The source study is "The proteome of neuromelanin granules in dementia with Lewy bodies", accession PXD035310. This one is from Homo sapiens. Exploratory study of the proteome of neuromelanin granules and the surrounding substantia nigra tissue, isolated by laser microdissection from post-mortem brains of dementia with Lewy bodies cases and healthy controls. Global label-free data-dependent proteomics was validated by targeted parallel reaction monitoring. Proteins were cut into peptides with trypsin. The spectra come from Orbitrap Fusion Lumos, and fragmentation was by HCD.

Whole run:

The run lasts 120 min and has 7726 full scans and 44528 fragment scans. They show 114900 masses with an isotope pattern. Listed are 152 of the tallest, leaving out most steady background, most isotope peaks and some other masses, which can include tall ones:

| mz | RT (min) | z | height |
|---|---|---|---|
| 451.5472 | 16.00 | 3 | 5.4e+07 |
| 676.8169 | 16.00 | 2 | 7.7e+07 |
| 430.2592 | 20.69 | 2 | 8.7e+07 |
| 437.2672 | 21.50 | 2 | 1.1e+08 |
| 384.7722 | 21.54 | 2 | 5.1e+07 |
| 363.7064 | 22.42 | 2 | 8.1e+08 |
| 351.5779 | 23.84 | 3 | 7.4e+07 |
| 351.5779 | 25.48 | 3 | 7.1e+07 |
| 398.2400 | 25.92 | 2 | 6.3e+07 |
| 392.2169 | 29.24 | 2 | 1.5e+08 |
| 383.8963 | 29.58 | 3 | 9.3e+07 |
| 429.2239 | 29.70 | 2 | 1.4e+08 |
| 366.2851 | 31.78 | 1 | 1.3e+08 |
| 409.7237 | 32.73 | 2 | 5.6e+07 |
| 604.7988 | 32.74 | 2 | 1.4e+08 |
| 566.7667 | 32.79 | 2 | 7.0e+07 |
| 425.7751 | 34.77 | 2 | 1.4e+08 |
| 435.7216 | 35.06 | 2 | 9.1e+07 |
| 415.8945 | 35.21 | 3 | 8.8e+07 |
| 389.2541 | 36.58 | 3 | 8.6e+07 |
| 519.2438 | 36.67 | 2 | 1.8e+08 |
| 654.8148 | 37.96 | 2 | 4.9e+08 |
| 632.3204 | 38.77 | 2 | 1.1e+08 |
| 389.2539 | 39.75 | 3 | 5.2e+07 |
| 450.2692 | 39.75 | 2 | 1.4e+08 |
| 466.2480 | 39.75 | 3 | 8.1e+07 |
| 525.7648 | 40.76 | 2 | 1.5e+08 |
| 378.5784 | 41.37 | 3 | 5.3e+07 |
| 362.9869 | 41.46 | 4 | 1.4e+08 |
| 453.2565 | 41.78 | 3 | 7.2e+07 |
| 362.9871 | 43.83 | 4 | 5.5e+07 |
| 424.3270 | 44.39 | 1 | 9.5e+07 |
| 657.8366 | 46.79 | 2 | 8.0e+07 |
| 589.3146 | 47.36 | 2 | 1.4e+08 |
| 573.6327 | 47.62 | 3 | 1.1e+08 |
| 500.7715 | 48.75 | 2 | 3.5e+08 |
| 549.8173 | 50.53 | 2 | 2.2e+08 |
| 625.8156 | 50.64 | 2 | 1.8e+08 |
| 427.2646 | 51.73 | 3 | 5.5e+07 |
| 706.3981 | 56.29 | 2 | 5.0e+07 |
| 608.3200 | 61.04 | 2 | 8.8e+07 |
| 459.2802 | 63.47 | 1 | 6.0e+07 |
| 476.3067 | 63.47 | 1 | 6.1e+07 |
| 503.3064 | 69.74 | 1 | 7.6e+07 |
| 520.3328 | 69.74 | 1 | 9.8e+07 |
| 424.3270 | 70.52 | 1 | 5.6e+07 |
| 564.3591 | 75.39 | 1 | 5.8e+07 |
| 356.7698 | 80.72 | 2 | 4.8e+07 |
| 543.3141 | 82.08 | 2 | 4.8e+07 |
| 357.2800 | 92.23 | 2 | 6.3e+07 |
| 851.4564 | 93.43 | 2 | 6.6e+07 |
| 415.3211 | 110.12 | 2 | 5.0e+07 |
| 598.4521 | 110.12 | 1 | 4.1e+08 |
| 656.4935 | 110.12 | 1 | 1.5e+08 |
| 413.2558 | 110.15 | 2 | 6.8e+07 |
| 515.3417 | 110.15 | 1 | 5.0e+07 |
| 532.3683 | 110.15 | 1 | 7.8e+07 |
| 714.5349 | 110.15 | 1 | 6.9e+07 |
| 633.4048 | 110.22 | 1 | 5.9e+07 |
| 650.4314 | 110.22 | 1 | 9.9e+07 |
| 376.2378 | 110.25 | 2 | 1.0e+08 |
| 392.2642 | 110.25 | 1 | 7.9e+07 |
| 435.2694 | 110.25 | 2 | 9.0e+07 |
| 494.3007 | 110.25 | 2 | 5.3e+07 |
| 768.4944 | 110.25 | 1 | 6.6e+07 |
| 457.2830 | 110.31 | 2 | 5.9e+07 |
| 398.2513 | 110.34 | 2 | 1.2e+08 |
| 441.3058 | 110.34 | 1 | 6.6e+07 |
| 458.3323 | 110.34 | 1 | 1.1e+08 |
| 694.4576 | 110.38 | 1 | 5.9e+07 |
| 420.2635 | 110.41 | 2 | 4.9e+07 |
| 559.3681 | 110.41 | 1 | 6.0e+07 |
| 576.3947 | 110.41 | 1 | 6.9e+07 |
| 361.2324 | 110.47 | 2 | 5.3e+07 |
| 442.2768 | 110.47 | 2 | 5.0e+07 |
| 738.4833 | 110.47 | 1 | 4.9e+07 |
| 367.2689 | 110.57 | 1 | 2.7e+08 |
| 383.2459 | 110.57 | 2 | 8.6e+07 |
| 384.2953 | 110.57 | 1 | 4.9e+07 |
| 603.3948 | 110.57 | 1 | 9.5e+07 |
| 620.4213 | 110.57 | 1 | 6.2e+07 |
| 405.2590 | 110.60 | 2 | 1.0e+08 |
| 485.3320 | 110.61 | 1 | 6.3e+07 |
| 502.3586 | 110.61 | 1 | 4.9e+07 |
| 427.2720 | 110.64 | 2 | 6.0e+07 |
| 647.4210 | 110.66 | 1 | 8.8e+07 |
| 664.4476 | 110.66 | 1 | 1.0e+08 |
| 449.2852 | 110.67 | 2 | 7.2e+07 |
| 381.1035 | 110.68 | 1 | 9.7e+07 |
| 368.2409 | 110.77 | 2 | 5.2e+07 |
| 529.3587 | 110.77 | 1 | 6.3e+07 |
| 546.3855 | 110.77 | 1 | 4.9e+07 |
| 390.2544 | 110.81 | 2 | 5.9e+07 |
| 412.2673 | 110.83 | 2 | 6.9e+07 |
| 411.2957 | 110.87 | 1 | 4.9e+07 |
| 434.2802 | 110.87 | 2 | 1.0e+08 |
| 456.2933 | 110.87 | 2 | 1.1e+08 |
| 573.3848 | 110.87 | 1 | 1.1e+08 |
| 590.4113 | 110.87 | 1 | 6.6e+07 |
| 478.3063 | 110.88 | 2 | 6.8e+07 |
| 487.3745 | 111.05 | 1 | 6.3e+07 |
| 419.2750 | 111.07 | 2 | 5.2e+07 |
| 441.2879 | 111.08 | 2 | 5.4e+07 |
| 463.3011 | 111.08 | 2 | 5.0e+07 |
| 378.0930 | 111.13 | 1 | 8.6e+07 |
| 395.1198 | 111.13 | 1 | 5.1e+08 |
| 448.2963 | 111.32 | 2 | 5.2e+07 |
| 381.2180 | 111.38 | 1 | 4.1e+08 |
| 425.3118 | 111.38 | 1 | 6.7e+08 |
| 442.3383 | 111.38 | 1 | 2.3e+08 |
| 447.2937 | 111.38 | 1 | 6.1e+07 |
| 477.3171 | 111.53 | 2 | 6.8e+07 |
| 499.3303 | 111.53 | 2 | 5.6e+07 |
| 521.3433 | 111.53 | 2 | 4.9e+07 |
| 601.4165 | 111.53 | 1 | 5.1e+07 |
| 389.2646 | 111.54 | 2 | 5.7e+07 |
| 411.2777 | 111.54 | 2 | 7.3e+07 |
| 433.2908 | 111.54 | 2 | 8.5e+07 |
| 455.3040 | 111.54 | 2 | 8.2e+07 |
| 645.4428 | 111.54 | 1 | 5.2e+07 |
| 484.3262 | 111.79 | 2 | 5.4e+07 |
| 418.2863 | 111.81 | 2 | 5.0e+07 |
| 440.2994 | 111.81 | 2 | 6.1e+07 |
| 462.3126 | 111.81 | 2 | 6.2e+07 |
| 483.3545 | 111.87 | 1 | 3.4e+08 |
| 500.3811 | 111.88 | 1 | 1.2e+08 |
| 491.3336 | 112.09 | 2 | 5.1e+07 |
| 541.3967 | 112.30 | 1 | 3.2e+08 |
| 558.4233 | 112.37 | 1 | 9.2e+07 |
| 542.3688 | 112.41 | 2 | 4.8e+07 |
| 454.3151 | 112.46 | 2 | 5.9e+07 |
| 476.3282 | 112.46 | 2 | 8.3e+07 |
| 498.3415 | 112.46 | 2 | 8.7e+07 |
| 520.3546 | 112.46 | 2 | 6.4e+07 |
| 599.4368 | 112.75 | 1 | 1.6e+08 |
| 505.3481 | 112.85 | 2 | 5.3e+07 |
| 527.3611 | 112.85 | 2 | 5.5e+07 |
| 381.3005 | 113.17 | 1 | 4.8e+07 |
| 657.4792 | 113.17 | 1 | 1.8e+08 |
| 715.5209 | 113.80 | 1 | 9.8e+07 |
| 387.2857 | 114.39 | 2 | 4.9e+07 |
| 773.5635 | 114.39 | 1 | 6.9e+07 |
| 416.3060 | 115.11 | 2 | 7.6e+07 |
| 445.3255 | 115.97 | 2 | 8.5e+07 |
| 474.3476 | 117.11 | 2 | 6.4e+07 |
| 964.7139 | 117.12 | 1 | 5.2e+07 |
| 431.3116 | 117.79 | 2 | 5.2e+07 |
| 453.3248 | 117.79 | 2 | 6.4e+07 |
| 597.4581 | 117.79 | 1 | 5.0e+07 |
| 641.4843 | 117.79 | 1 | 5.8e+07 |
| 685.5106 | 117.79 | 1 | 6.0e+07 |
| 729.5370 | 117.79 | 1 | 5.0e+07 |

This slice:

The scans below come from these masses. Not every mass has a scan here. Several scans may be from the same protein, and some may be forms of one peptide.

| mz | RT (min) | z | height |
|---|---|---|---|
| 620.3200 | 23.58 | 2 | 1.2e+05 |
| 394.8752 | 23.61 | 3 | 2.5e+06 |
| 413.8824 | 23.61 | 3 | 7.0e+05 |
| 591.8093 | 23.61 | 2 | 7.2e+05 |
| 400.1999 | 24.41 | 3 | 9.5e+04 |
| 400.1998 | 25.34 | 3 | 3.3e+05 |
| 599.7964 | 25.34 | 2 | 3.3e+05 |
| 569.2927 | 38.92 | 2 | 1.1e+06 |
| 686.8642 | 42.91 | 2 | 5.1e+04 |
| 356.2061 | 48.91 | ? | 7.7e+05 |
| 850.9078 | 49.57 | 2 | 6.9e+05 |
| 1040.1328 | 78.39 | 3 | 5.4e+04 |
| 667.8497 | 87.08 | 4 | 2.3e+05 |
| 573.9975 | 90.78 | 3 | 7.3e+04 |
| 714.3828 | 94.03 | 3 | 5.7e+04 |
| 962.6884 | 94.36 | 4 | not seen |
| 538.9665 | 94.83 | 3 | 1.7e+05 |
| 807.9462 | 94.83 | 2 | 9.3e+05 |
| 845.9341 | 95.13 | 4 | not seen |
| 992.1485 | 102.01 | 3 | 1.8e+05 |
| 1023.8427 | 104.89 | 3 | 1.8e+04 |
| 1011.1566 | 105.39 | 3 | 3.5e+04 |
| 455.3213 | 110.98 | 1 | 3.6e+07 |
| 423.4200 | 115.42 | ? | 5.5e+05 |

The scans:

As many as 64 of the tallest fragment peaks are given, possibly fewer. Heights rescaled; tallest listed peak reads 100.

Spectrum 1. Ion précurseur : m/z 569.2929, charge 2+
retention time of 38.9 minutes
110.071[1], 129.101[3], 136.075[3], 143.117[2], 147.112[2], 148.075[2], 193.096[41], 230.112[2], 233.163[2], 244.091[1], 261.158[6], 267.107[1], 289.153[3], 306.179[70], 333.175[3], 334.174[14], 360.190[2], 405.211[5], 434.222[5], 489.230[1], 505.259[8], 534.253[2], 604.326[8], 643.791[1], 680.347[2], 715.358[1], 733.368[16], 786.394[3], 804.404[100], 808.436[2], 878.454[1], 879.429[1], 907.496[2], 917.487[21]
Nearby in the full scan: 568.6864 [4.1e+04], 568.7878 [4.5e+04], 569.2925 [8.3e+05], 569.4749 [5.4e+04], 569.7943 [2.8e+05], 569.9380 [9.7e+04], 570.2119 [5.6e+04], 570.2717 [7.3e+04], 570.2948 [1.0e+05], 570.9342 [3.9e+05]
Fragment ions: y1 +K = 147.11, y3 +GE = 333.18, y4 +T = 434.22, y5 +A = 505.26, y6 +V = 604.33, y7 +E = 733.37, y8 +A = 804.40, y9 +L = 917.49, b2 +[+57.0215]-YL = 334.17, b3 +A = 405.21, b4 +E = 534.25, y1-H2O = 129.10, y7-H2O = 715.36, y8-H2O = 786.39, a1 = 193.10, a2 = 306.18, int. ATG = 230.11, imm(Y) = 136.08
First choice: [+57.0215]-YLAEVATGEK 0.80

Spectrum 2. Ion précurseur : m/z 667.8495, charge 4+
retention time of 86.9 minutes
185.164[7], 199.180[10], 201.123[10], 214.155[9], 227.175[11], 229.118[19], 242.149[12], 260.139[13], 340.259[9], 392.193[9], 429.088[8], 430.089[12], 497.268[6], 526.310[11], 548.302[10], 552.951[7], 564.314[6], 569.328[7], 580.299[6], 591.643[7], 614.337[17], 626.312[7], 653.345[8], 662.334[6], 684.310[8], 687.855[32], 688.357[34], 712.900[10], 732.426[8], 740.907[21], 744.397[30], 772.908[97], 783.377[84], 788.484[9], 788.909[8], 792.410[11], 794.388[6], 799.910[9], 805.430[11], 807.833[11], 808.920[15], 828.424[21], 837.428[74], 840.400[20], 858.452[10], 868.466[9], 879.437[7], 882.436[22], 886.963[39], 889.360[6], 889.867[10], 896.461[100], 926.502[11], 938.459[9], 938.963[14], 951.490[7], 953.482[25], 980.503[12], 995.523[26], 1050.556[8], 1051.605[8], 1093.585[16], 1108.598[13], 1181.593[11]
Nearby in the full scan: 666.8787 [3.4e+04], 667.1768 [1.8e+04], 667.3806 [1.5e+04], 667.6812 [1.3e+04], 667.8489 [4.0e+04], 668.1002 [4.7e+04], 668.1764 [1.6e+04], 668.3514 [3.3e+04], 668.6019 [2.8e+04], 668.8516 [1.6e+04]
Fragment ions: y5 = 548.30, y7 +AI = 732.43, y8 +H[+57.0215] = 926.50, y11++ +TTV = 614.34, y12++ +M[+15.9949] = 687.86, y13++ +L = 744.40, y14++ +G = 772.91, y15++ +E = 837.43, y16++ +V = 886.96, y16+++ = 591.64, b7 = 783.38, b7++ = 392.19, b8 +I = 896.46, b9 +V = 995.52, b11 +EG = 1181.59, y14-CH4SO++ = 740.91, y15-CH4SO++ = 805.43, y15-H2O++ = 828.42, b8-NH3 = 879.44, a2 = 185.16, a8 = 868.47, int. TV = 201.12, int. VE = 229.12, y12++ isotope = 688.36
First choice: VIHDNFGIVEGLM[+15.9949]TTVH[+57.0215]AITATQK 0.40

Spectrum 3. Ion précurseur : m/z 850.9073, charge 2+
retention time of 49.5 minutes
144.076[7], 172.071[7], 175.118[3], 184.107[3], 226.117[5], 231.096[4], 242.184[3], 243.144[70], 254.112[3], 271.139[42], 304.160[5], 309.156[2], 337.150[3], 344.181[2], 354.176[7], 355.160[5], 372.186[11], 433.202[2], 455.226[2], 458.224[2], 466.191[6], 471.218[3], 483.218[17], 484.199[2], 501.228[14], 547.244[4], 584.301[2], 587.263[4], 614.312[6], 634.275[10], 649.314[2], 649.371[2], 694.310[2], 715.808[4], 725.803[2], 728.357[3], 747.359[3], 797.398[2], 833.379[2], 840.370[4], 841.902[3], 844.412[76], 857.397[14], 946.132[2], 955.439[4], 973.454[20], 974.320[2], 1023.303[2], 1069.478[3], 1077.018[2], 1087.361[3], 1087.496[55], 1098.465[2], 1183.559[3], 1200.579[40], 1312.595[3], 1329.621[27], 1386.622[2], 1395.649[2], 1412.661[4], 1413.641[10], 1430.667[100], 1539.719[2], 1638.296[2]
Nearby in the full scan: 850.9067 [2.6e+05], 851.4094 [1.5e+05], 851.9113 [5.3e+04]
Fragment ions: y1 +R = 175.12, y2 +E = 304.16, y3 +E = 433.20, y4 +N = 547.24, y5 +S = 634.28, y6 +L = 747.36, y7 +P = 844.41, y8 +E = 973.45, y9 +N = 1087.50, y10 +L = 1200.58, y11 +E = 1329.62, y12 +T = 1430.67, b1 +[+57.0215]-N = 172.07, b2 +V = 271.14, b3 +T = 372.19, b4 +E = 501.23, b5 +L = 614.31, b6 +N = 728.36, b7 +E = 857.40, y8-H2O = 955.44, y9-H2O = 1069.48, y10-NH3 = 1183.56, y11-NH3 = 1312.60, y12-H2O = 1412.66, y12-NH3 = 1413.64, b2-NH3 = 254.11, b3-H2O = 354.18, b3-NH3 = 355.16, b4-H2O = 483.22, b4-NH3 = 484.20, b7-NH3 = 840.37, a1 = 144.08, a2 = 243.14, precursor-H2O++ = 841.90, int. TE = 231.10, int. TEL = 344.18, int. TELN = 458.22
First choice: [+57.0215]-NVTELNEPLSNEER 0.80

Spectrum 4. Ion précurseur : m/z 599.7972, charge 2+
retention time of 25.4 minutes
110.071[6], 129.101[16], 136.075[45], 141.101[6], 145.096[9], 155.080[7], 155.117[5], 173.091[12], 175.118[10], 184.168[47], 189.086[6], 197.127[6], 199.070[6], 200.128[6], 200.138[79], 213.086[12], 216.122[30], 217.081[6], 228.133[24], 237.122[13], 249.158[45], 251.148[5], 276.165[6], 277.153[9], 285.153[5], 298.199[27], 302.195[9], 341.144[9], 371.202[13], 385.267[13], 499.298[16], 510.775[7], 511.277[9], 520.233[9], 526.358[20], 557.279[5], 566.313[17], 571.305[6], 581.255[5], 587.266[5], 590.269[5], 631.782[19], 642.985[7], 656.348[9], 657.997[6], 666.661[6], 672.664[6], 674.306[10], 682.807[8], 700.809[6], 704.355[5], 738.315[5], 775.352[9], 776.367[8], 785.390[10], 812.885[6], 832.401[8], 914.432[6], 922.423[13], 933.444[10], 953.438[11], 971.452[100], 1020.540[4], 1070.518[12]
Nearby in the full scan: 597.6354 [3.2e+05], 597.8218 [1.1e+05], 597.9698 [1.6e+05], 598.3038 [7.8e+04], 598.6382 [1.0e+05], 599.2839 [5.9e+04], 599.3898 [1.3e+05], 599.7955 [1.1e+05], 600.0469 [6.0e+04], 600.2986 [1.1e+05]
Fragment ions: y3 +HSK = 371.20, y4 +W = 557.28, y5 +V = 656.35, y6 +E = 785.39, y7 +E = 914.43, y8 +G = 971.45, y9 +V = 1070.52, b2 +[+57.0215]-AV = 228.13, b3 +G = 285.15, y1-H2O = 129.10, y8-H2O = 953.44, a2 = 200.14, imm(H) = 110.07
First choice: [+57.0215]-AVGEEVWHSK 0.65

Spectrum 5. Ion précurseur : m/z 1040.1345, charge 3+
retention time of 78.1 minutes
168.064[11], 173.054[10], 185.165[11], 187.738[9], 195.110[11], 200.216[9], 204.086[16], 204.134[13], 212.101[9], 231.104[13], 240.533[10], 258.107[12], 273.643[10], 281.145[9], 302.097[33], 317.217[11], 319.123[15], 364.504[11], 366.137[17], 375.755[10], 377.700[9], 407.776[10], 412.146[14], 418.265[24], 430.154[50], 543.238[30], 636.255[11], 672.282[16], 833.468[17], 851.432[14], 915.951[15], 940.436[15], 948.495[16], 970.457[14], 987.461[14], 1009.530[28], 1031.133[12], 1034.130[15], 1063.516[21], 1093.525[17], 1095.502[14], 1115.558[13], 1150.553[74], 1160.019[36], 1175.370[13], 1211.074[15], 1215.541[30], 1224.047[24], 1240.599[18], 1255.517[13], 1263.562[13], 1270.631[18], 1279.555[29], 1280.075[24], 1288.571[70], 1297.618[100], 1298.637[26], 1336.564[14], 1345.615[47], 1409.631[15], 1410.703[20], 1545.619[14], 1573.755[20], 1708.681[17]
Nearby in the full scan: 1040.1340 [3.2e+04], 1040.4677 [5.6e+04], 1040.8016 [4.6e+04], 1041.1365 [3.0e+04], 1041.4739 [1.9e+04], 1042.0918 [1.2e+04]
Fragment ions: no assignments
First choice: not identified

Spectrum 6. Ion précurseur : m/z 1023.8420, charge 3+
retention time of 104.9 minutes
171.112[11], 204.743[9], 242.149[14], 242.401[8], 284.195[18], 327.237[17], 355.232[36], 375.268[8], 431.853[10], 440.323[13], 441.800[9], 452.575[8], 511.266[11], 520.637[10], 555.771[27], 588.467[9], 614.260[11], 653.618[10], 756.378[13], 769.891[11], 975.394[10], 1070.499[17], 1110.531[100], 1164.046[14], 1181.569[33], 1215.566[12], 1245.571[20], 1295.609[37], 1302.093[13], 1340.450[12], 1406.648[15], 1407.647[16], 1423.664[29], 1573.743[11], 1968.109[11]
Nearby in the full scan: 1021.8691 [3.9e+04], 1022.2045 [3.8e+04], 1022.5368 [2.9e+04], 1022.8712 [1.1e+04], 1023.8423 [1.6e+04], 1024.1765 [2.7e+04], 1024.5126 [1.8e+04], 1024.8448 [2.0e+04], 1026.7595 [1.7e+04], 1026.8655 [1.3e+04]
Fragment ions: y6 = 756.38, y9 +PEQ = 1110.53, y9++ = 555.77, y10 +A = 1181.57, y11 +N = 1295.61, y12 +Q = 1423.66, b2 +LG = 171.11, b3 +L = 284.20, b4 +A = 355.23, y12-NH3 = 1406.65, a4 = 327.24, int. IQ = 242.15, y12-NH3 isotope = 1407.65
First choice: LGLALNYSVFYYEIQNAPEQAC[+57.0215]H[+57.0215]LAK 0.35

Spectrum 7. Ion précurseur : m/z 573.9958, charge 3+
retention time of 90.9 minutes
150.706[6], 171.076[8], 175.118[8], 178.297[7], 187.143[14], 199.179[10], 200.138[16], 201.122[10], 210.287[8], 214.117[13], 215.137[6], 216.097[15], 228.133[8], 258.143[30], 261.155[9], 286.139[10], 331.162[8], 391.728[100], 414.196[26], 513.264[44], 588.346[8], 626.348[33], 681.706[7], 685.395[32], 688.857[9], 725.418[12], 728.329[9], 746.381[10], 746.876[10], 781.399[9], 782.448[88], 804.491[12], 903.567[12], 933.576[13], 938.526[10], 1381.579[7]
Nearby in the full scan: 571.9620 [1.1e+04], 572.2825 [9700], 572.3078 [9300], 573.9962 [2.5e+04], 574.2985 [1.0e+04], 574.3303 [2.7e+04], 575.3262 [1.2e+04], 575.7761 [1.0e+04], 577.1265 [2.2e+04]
Fragment ions: y1 +R = 175.12, y5 = 588.35, y6 +P = 685.40, y7 +P = 782.45, y7++ = 391.73, b2 +[+57.0215]-DI = 286.14, b3 +Q = 414.20, b4 +V = 513.26, b5 +I = 626.35, b6 +V = 725.42, b8 +NV = 938.53, a2 = 258.14, int. TI-CO = 187.14, int. QV-CO = 200.14, int. VN = 214.12, int. TI = 215.14, int. QV = 228.13
First choice: [+57.0215]-DIQVIVNVPPTIQAR 0.70

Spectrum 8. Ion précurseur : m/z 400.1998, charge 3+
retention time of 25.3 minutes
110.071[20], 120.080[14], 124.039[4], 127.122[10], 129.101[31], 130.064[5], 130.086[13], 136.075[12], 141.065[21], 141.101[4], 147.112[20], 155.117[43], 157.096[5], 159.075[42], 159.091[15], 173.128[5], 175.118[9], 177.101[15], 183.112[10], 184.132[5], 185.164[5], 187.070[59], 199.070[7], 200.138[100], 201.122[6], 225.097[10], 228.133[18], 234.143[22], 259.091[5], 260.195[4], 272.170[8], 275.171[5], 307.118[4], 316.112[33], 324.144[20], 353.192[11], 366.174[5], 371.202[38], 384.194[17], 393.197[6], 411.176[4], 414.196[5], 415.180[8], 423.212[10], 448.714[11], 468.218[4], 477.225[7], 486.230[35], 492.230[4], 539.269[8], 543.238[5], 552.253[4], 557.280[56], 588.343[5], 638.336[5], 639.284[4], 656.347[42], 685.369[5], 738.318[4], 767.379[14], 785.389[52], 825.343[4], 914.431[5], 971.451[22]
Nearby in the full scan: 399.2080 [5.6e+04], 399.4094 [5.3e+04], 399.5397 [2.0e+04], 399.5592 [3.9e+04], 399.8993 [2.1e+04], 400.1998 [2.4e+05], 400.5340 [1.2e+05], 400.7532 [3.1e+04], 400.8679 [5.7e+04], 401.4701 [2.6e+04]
Fragment ions: y1 +K = 147.11, y2 +S = 234.14, y3 +H = 371.20, y4 +W = 557.28, y5 +V = 656.35, y6 +E = 785.39, y6++ = 393.20, y7 +E = 914.43, y8 +G = 971.45, y8++ = 486.23, b2 +[+57.0215]-AV = 228.13, b4 +GE = 414.20, b5 +E = 543.24, y1-H2O = 129.10, y1-NH3 = 130.09, y3-H2O = 353.19, y3-H2O++ = 177.10, y4-H2O = 539.27, y5-H2O = 638.34, y6-H2O = 767.38, y6-H2O++ = 384.19, y7-H2O++ = 448.71, y8-H2O++ = 477.23, a2 = 200.14, int. VG = 157.10, int. GE-CO = 159.08, int. GE = 187.07, int. HS = 225.10, int. EE = 259.09, int. GEE = 316.11, int. WH = 324.14, int. WHS = 411.18, int. VGEE = 415.18, int. VWH = 423.21, int. EVWH = 552.25, imm(H) = 110.07, imm(W) = 159.09
First choice: [+57.0215]-AVGEEVWHSK 0.75

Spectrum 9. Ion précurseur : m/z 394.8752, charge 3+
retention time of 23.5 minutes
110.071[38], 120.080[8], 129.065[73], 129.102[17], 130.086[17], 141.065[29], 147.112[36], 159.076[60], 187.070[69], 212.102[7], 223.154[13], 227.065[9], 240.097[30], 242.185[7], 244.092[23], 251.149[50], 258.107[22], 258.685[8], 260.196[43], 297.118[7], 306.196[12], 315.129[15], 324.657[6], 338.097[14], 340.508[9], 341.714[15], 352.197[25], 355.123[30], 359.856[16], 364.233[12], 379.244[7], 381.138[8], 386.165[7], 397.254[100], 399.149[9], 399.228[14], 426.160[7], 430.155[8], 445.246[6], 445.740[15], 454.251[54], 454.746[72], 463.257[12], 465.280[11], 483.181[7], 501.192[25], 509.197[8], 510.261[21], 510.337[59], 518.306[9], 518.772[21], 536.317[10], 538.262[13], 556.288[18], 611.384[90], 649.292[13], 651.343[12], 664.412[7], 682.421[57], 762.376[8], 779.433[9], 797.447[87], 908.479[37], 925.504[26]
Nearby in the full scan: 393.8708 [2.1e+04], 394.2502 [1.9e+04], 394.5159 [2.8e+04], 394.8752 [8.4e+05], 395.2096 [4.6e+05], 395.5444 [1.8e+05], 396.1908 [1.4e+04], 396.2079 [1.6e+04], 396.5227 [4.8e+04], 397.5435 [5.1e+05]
Fragment ions: y1 +K = 147.11, y2 +L = 260.20, y3 +H = 397.25, y4 +I = 510.34, y5 +T = 611.38, y5++ = 306.20, y6 +A = 682.42, y6++ = 341.71, y7 +D = 797.45, y7++ = 399.23, y8 +Q = 925.50, y8++ = 463.26, y10++ +GE = 556.29, b2 +AG = 129.07, b3 +E = 258.11, b4 +Q = 386.17, b5 +D = 501.19, y1-H2O = 129.10, y1-NH3 = 130.09, y2-H2O = 242.19, y3-H2O = 379.24, y6-H2O = 664.41, y7-H2O = 779.43, y8-NH3 = 908.48, y8-H2O++ = 454.25, y8-NH3++ = 454.75, y9-H2O++ = 518.77, b3-H2O = 240.10, b5-H2O = 483.18, int. GE-CO = 159.08, int. GE = 187.07, int. IH-CO = 223.15, int. QD = 244.09, int. IH = 251.15, int. GEQ-H2O = 297.12, int. GEQ = 315.13, int. TIH = 352.20, int. IHL = 364.23, int. GEQD = 430.16, int. TIHL = 465.28, imm(H) = 110.07
First choice: AGEQDATIHLK 0.99

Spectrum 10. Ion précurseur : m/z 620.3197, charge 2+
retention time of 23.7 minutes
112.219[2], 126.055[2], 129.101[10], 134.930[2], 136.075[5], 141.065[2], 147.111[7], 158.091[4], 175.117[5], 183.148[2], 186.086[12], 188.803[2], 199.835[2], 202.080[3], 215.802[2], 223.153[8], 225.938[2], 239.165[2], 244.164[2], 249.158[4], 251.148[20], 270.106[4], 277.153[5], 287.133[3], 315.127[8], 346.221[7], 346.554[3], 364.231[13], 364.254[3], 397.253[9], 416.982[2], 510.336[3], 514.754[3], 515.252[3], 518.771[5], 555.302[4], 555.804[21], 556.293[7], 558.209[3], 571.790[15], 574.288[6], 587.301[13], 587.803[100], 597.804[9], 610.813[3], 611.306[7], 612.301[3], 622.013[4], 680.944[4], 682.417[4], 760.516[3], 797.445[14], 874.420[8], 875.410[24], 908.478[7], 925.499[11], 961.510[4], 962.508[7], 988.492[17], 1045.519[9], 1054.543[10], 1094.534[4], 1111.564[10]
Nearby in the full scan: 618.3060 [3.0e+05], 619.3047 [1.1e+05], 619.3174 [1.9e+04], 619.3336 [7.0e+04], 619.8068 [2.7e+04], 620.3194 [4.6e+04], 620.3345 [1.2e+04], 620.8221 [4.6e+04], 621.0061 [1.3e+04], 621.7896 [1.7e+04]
Against scan 9, this peptide measures about 57.02 Da heavier. Recurring here: scan 9's y1, y3, y4, y6, y7 and y8. Shifted by that mass: that scan's b2 to 186.09, b3 to 315.13, b5 to 558.21.
Fragment ions: y1 +K = 147.11, y3 +HL = 397.25, y4 +I = 510.34, y6 +AT = 682.42, y7 +D = 797.45, y8 +Q = 925.50, y9 +E = 1054.54, y10 +G = 1111.56, b2 +[+57.0215]-AG = 186.09, b3 +E = 315.13, b5 +QD = 558.21, y1-H2O = 129.10, y8-NH3 = 908.48, y9-H2O++ = 518.77, y10-NH3 = 1094.53, a2 = 158.09, a3 = 287.13, precursor-H2O++ = 611.31, int. IHL = 364.23
First choice: [+57.0215]-AGEQDATIHLK 0.85

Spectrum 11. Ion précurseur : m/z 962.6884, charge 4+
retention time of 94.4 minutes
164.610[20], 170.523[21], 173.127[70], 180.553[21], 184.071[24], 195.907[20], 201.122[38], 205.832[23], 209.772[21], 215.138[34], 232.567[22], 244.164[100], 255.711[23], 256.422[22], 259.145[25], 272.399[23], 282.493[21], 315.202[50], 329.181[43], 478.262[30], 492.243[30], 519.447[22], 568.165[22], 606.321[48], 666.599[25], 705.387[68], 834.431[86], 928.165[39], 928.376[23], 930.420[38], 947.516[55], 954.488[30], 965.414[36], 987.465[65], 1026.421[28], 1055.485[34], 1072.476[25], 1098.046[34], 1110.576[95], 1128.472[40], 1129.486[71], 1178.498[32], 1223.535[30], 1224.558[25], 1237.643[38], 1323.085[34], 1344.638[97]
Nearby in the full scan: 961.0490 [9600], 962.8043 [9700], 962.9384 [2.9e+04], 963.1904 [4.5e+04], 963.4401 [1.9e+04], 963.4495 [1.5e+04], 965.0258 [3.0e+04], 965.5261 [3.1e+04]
Fragment ions: y2 +PK = 244.16, y3 +A = 315.20, y4 +Y = 478.26, y5 +Q = 606.32, y6 +V = 705.39, y7 +E = 834.43, y8 +L = 947.52, y9 +Y = 1110.58, y11 +SM[+15.9949] = 1344.64, y16++ = 930.42, b2 +SI = 201.12, b3 +Q = 329.18, b4 +Y = 492.24, b9 = 965.41, b10 +Y = 1128.47, a2 = 173.13, int. TI = 215.14
First choice: SIQYTDAGEYIC[+57.0215]TASNTIGQDSQSM[+15.9949]YLEVQYAPK 0.90

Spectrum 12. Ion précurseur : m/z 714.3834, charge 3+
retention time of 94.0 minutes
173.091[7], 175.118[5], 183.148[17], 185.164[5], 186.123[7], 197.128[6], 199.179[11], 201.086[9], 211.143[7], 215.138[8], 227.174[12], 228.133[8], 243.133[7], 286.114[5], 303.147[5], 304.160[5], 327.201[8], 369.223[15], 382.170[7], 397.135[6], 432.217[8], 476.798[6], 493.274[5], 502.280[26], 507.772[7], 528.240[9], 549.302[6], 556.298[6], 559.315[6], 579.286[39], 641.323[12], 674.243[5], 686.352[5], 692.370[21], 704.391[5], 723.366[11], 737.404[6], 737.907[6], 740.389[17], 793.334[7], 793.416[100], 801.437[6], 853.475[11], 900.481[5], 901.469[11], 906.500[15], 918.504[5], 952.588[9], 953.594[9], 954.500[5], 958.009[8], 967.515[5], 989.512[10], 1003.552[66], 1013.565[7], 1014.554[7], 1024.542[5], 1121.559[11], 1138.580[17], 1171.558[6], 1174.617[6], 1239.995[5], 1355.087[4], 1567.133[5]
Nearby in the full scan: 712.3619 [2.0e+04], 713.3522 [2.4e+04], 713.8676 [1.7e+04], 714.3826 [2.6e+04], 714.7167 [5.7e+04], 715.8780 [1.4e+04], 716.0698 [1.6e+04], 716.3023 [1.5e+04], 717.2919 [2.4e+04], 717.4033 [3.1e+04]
Fragment ions: y1 +R = 175.12, y2 +E = 304.16, y3 +Q = 432.22, y4 +F = 579.29, y5 +I = 692.37, y6 +T = 793.42, y7 +I = 906.50, y8 +P = 1003.55, y8++ = 502.28, y10 +GN = 1174.62, b2 +AE = 201.09, b5 +NGK[+27.9949] = 528.24, b6 +L = 641.32, b7 +V = 740.39, b8 +I = 853.48, b9 +N = 967.52, b10 +G = 1024.54, b11 +N = 1138.58, y8-H2O++ = 493.27, b7-NH3 = 723.37, b11-NH3 = 1121.56, a2 = 173.09, int. PI-CO = 183.15, int. IT-H2O = 197.13, int. PI = 211.14, int. IT = 215.14, int. IN = 228.13, int. NGN = 286.11, int. GK[+27.9949]L = 327.20
First choice: AENGK[+27.9949]LVINGNPITIFQER 0.75 or [+27.9949]-AENGKLVINGNPITIFQER 0.05
Same sequence; the site is what is uncertain.

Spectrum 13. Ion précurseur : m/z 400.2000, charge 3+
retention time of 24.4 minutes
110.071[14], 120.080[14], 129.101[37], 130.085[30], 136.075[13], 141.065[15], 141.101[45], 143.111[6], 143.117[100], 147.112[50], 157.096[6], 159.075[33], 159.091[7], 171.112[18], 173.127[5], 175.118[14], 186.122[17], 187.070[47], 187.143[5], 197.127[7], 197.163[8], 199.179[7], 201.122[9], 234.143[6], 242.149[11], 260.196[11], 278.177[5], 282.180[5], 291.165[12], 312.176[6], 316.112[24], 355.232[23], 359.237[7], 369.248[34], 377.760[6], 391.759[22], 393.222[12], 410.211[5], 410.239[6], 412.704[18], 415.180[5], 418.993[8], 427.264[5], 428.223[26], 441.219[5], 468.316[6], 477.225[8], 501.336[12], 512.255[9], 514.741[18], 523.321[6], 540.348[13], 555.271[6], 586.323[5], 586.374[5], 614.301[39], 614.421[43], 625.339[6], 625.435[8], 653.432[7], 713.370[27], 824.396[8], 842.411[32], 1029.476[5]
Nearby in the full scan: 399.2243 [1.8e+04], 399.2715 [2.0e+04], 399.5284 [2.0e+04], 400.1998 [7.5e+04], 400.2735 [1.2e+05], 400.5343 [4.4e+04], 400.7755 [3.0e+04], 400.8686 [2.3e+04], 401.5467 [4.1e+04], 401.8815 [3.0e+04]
Fragment ions: y1 +K = 147.11, y2 +S = 234.14, y3 +H[+57.0215] = 428.22, y4 +W = 614.30, y5 +V = 713.37, y6 +E = 842.41, y8++ +GE = 514.74, b2 +AV = 171.11, y1-H2O = 129.10, y1-NH3 = 130.09, y3-H2O = 410.21, y6-H2O = 824.40, y6-H2O++ = 412.70, y7-H2O++ = 477.23, y9-H2O++ = 555.27, a2 = 143.12, int. GEE = 316.11, int. VGEE = 415.18, imm(H) = 110.07, imm(W) = 159.09
First choice: AVGEEVWH[+57.0215]SK 0.70

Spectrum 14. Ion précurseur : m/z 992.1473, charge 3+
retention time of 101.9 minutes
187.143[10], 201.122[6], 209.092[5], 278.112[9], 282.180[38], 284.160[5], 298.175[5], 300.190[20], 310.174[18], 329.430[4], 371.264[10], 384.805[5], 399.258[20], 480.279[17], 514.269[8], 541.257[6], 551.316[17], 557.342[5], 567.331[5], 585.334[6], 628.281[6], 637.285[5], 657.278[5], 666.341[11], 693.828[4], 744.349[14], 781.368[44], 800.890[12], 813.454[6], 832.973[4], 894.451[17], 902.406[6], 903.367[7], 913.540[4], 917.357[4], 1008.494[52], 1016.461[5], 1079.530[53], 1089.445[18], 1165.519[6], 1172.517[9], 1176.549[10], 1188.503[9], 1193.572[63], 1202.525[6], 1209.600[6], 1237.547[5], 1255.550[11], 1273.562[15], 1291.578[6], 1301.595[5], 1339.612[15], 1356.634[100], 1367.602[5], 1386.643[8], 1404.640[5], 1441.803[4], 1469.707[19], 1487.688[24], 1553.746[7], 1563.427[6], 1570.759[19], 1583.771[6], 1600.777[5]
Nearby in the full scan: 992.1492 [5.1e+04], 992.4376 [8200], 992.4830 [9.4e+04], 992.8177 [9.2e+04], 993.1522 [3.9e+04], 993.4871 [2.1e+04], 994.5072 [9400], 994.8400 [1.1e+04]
Fragment ions: y2 +YK = 310.17, y4 +GI = 480.28, y5 +A = 551.32, y6 +D = 666.34, y7 +D = 781.37, y8 +I = 894.45, y9 +N = 1008.49, y10 +A = 1079.53, y11 +N = 1193.57, y12 +Y = 1356.63, y13 +I = 1469.71, y14 +T = 1570.76, b2 +IS = 201.12, b3 +V = 300.19, b4 +V = 399.26, b5 +W = 585.33, b9 = 1016.46, b12 +SST = 1291.58, y11-NH3 = 1176.55, y12-NH3 = 1339.61, y14-NH3 = 1553.75, b3-H2O = 282.18, b5-H2O = 567.33, b11-H2O = 1172.52, b12-H2O = 1273.56, b13-H2O = 1386.64, b14-H2O = 1487.69, b15-H2O = 1600.78, a4 = 371.26, a5 = 557.34, int. YN = 278.11
First choice: ISVVWNDDSSSTLTIYNANIDDAGIYK 0.99

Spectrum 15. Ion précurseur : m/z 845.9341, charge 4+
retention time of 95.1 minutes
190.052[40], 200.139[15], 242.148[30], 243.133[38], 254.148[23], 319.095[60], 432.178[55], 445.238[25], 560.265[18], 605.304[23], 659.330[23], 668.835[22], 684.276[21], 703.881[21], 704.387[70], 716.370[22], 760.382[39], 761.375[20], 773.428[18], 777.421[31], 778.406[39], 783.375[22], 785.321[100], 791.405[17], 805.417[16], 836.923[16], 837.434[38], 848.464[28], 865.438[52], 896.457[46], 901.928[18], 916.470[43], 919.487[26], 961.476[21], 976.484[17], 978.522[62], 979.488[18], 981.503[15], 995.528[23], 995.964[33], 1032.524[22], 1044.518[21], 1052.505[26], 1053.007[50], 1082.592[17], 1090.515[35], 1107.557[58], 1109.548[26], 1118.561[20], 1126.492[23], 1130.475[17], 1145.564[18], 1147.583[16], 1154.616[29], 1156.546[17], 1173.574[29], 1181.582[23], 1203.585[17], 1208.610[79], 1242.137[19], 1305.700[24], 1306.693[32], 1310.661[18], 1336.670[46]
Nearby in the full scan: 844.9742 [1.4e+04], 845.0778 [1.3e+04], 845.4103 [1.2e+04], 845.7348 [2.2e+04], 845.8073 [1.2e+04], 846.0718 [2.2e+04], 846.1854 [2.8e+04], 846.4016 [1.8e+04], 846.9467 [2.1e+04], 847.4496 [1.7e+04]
Fragment ions: y5 = 445.24, y6 +D = 560.27, y7 +V = 659.33, y8 +T = 760.38, y9 +K[+27.9949] = 916.47, y10 +Q = 1044.52, y11 +T = 1145.56, b7 = 783.38, b8 +I = 896.46, b9 +V = 995.53, b11 +EG = 1181.58, b19++ = 1032.52, b21++ +TA = 1118.56, b27+++ = 979.49, b10-NH3 = 1107.56, b21-H2O++ = 1109.55
First choice: VIHDNFGIVEGLM[+15.9949]TTVHAITATQK[+27.9949]TVDGPSGK 0.40

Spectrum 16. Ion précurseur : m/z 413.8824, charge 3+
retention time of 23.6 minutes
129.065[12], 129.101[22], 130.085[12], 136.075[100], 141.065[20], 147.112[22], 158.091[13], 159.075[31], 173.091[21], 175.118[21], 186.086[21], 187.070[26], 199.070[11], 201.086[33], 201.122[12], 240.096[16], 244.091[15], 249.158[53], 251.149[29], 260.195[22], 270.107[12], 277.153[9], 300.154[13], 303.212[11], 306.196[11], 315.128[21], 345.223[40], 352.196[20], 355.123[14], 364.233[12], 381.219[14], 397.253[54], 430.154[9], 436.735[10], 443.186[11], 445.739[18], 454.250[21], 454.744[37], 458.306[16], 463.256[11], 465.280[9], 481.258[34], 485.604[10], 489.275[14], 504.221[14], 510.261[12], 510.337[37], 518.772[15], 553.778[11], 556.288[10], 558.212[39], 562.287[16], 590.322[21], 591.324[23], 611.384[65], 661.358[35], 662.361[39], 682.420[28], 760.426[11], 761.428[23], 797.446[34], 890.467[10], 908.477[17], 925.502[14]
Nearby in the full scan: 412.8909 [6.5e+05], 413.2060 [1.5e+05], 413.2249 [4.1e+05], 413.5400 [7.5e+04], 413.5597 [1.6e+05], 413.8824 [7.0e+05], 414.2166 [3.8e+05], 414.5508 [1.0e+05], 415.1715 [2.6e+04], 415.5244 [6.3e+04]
The same neutral mass as scan 10, at another charge and at about the same time. Recurring here: that scan's b3, b5, y1, y3, y4, y6, y7 and y8.
Fragment ions: y1 +K = 147.11, y2 +L = 260.20, y3 +H = 397.25, y4 +I = 510.34, y5 +T = 611.38, y5++ = 306.20, y6 +A = 682.42, y7 +D = 797.45, y8 +Q = 925.50, y8++ = 463.26, y10++ +GE = 556.29, b1 +[+57.0215]-A = 129.07, b2 +G = 186.09, b3 +E = 315.13, b4 +Q = 443.19, b5 +D = 558.21, y1-H2O = 129.10, y1-NH3 = 130.09, y8-NH3 = 908.48, y8-H2O++ = 454.25, y8-NH3++ = 454.74, y9-H2O++ = 518.77, a2 = 158.09, int. TIH = 352.20, int. IHL = 364.23, int. GEQD = 430.15, int. TIHL = 465.28
First choice: [+57.0215]-AGEQDATIHLK 0.90

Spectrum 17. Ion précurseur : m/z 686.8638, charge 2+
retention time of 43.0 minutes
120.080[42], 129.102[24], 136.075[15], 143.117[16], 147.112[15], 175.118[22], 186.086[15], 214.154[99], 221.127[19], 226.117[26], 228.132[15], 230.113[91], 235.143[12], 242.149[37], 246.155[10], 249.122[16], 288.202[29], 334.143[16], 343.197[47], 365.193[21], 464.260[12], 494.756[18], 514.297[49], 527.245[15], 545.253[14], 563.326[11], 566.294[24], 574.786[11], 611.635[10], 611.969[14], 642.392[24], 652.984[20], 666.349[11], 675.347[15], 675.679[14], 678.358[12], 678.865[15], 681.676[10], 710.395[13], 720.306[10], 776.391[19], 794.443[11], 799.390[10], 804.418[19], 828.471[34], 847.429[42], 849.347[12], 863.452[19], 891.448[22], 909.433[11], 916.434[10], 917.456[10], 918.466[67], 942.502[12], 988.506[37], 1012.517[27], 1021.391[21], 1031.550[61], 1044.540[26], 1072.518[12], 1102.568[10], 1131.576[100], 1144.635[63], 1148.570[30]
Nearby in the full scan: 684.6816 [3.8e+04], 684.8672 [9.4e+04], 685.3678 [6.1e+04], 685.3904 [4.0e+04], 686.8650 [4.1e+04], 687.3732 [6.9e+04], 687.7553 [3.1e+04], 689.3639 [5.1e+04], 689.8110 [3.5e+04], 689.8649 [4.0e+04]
Fragment ions: y1 +R = 175.12, y2 +I = 288.20, y4 +PE = 514.30, y5 +K = 642.39, y6 +W = 828.47, y8 +SE = 1044.54, y9 +S = 1131.58, y9++ = 566.29, b2 +[+57.0215]-AL = 242.15, b5 +SSE = 545.25, b5-H2O = 527.25, a2 = 214.15
First choice: [+57.0215]-ALSSEWKPEIR 0.65

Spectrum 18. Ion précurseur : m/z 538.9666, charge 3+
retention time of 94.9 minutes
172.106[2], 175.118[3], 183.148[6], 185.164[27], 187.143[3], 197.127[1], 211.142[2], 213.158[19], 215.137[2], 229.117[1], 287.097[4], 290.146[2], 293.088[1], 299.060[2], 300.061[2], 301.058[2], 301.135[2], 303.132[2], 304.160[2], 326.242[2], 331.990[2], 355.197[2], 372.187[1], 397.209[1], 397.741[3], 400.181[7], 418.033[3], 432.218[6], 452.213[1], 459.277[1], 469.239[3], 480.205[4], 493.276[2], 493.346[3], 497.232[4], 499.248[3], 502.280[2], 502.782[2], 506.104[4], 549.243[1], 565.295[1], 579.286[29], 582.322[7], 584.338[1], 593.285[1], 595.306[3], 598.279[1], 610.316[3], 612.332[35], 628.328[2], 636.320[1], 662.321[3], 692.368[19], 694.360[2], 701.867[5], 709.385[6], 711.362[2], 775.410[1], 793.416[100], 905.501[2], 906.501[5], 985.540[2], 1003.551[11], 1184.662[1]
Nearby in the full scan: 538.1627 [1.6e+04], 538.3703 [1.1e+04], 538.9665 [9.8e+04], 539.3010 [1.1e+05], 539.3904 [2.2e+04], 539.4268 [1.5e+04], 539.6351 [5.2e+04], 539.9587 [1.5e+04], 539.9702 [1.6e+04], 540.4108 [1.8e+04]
Fragment ions: y1 +R = 175.12, y2 +E = 304.16, y3 +Q = 432.22, y4 +F = 579.29, y4++ = 290.15, y5 +I = 692.37, y6 +T = 793.42, y6++ = 397.21, y7 +I = 906.50, y8 +P = 1003.55, y8++ = 502.28, y12++ = 701.87, b2 +LV = 213.16, b3 +I = 326.24, b6 +N[+0.9840]GN = 612.33, b7 +P = 709.39, y6-H2O = 775.41, y8-H2O = 985.54, y8-H2O++ = 493.28, y11-H2O++ = 636.32, b6-NH3 = 595.31, b9-H2O = 905.50, a2 = 185.16, a6 = 584.34, int. PI-CO = 183.15, int. IT-CO = 187.14, int. IT-H2O = 197.13, int. PI = 211.14, int. IT = 215.14, int. IN[+0.9840] = 229.12, int. N[+0.9840]GN = 287.10, int. IN[+0.9840]GN = 400.18, y8++ isotope = 502.78
First choice: LVIN[+0.9840]GNPITIFQER 0.95

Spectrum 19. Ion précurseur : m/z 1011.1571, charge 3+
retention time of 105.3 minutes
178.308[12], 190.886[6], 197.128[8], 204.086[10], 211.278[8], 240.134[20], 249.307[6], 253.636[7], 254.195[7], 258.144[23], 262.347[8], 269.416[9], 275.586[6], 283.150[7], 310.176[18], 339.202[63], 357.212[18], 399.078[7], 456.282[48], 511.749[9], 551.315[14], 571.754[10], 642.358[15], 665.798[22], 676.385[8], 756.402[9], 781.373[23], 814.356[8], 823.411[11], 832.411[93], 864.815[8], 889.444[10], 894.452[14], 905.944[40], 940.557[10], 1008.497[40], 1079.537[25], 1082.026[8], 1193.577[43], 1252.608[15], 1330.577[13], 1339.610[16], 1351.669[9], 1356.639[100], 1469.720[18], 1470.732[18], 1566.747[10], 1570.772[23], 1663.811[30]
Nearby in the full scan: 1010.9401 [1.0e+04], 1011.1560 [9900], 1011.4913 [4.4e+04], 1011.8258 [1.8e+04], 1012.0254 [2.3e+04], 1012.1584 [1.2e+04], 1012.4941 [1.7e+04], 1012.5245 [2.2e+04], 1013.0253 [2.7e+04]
Against scan 14, the neutral mass is about 57.03 Da heavier. The peaks in common include scan 14's y7, y8, y9, y10, y11, y12, y13 and y14. Shifted by that mass: scan 14's b2 to 258.14, b3 to 357.21, b4 to 456.28, b5 to 642.36.
Fragment ions: y2 +YK = 310.18, y5 +AGI = 551.32, y7 +DD = 781.37, y8 +I = 894.45, y9 +N = 1008.50, y10 +A = 1079.54, y11 +N = 1193.58, y12 +Y = 1356.64, y13 +I = 1469.72, y14 +T = 1570.77, b2 +[+57.0215]-IS = 258.14, b3 +V = 357.21, b4 +V = 456.28, b5 +W = 642.36, b6 +N = 756.40, y12-NH3 = 1339.61, b2-H2O = 240.13, b3-H2O = 339.20, b12-H2O = 1330.58, y13 isotope = 1470.73
First choice: [+57.0215]-ISVVWNDDSSSTLTIYNANIDDAGIYK 0.75

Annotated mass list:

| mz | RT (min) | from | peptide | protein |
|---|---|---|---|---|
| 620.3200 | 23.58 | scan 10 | [+57.0215]-AGEQDATIHLK | NCAM1 |
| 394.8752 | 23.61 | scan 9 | AGEQDATIHLK | NCAM1 |
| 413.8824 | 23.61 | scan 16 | [+57.0215]-AGEQDATIHLK | NCAM1 |
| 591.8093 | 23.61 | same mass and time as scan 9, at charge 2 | AGEQDATIHLK | NCAM1 |
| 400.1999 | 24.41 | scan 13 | AVGEEVWH[+57.0215]SK (uncertain) | NCAM1, if the peptide is right |
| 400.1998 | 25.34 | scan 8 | [+57.0215]-AVGEEVWHSK (uncertain) | NCAM1, if the peptide is right |
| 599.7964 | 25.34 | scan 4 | [+57.0215]-AVGEEVWHSK (uncertain) | NCAM1, if the peptide is right |
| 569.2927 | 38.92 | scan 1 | [+57.0215]-YLAEVATGEK (uncertain) | YWHAG, if the peptide is right |
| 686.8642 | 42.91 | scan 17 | [+57.0215]-ALSSEWKPEIR (uncertain) | NCAM1, if the peptide is right |
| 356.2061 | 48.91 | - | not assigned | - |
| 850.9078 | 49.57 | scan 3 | [+57.0215]-NVTELNEPLSNEER (uncertain) | YWHAG, if the peptide is right |
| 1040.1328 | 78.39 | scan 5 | not assigned | - |
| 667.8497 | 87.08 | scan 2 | VIHDNFGIVEGLM[+15.9949]TTVH[+57.0215]AITATQK (only a guess) | GAPDH, if the peptide is right |
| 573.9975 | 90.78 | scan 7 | [+57.0215]-DIQVIVNVPPTIQAR (uncertain) | NCAM1, if the peptide is right |
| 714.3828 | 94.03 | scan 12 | AENGK[+27.9949]LVINGNPITIFQER (uncertain) | GAPDH, if the peptide is right |
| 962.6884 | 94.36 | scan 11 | SIQYTDAGEYIC[+57.0215]TASNTIGQDSQSM[+15.9949]YLEVQYAPK | NCAM1 |
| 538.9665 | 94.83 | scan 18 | LVIN[+0.9840]GNPITIFQER | GAPDH |
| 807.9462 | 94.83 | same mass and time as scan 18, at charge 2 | LVIN[+0.9840]GNPITIFQER | GAPDH |
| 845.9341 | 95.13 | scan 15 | VIHDNFGIVEGLM[+15.9949]TTVHAITATQK[+27.9949]TVDGPSGK (only a guess) | GAPDH, if the peptide is right |
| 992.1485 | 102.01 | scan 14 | ISVVWNDDSSSTLTIYNANIDDAGIYK | NCAM1 |
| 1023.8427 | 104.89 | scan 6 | LGLALNYSVFYYEIQNAPEQAC[+57.0215]H[+57.0215]LAK (only a guess) | YWHAG, if the peptide is right |
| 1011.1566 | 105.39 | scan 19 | [+57.0215]-ISVVWNDDSSSTLTIYNANIDDAGIYK (uncertain) | NCAM1, if the peptide is right |
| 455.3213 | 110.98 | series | likely an ethoxylated polymer, in a series 44.026 Da apart in neutral mass | - |
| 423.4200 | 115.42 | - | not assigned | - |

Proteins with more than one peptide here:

- Scans 9, 10, 11, 14 and 16: 3 peptides of Neural cell adhesion molecule 1 (NCAM1, P13591). These scans cover residues 69-95, 293-303 and 384-417 of its 858 residues. Scans 4, 7, 8, 13, 17 and 19 may belong here too.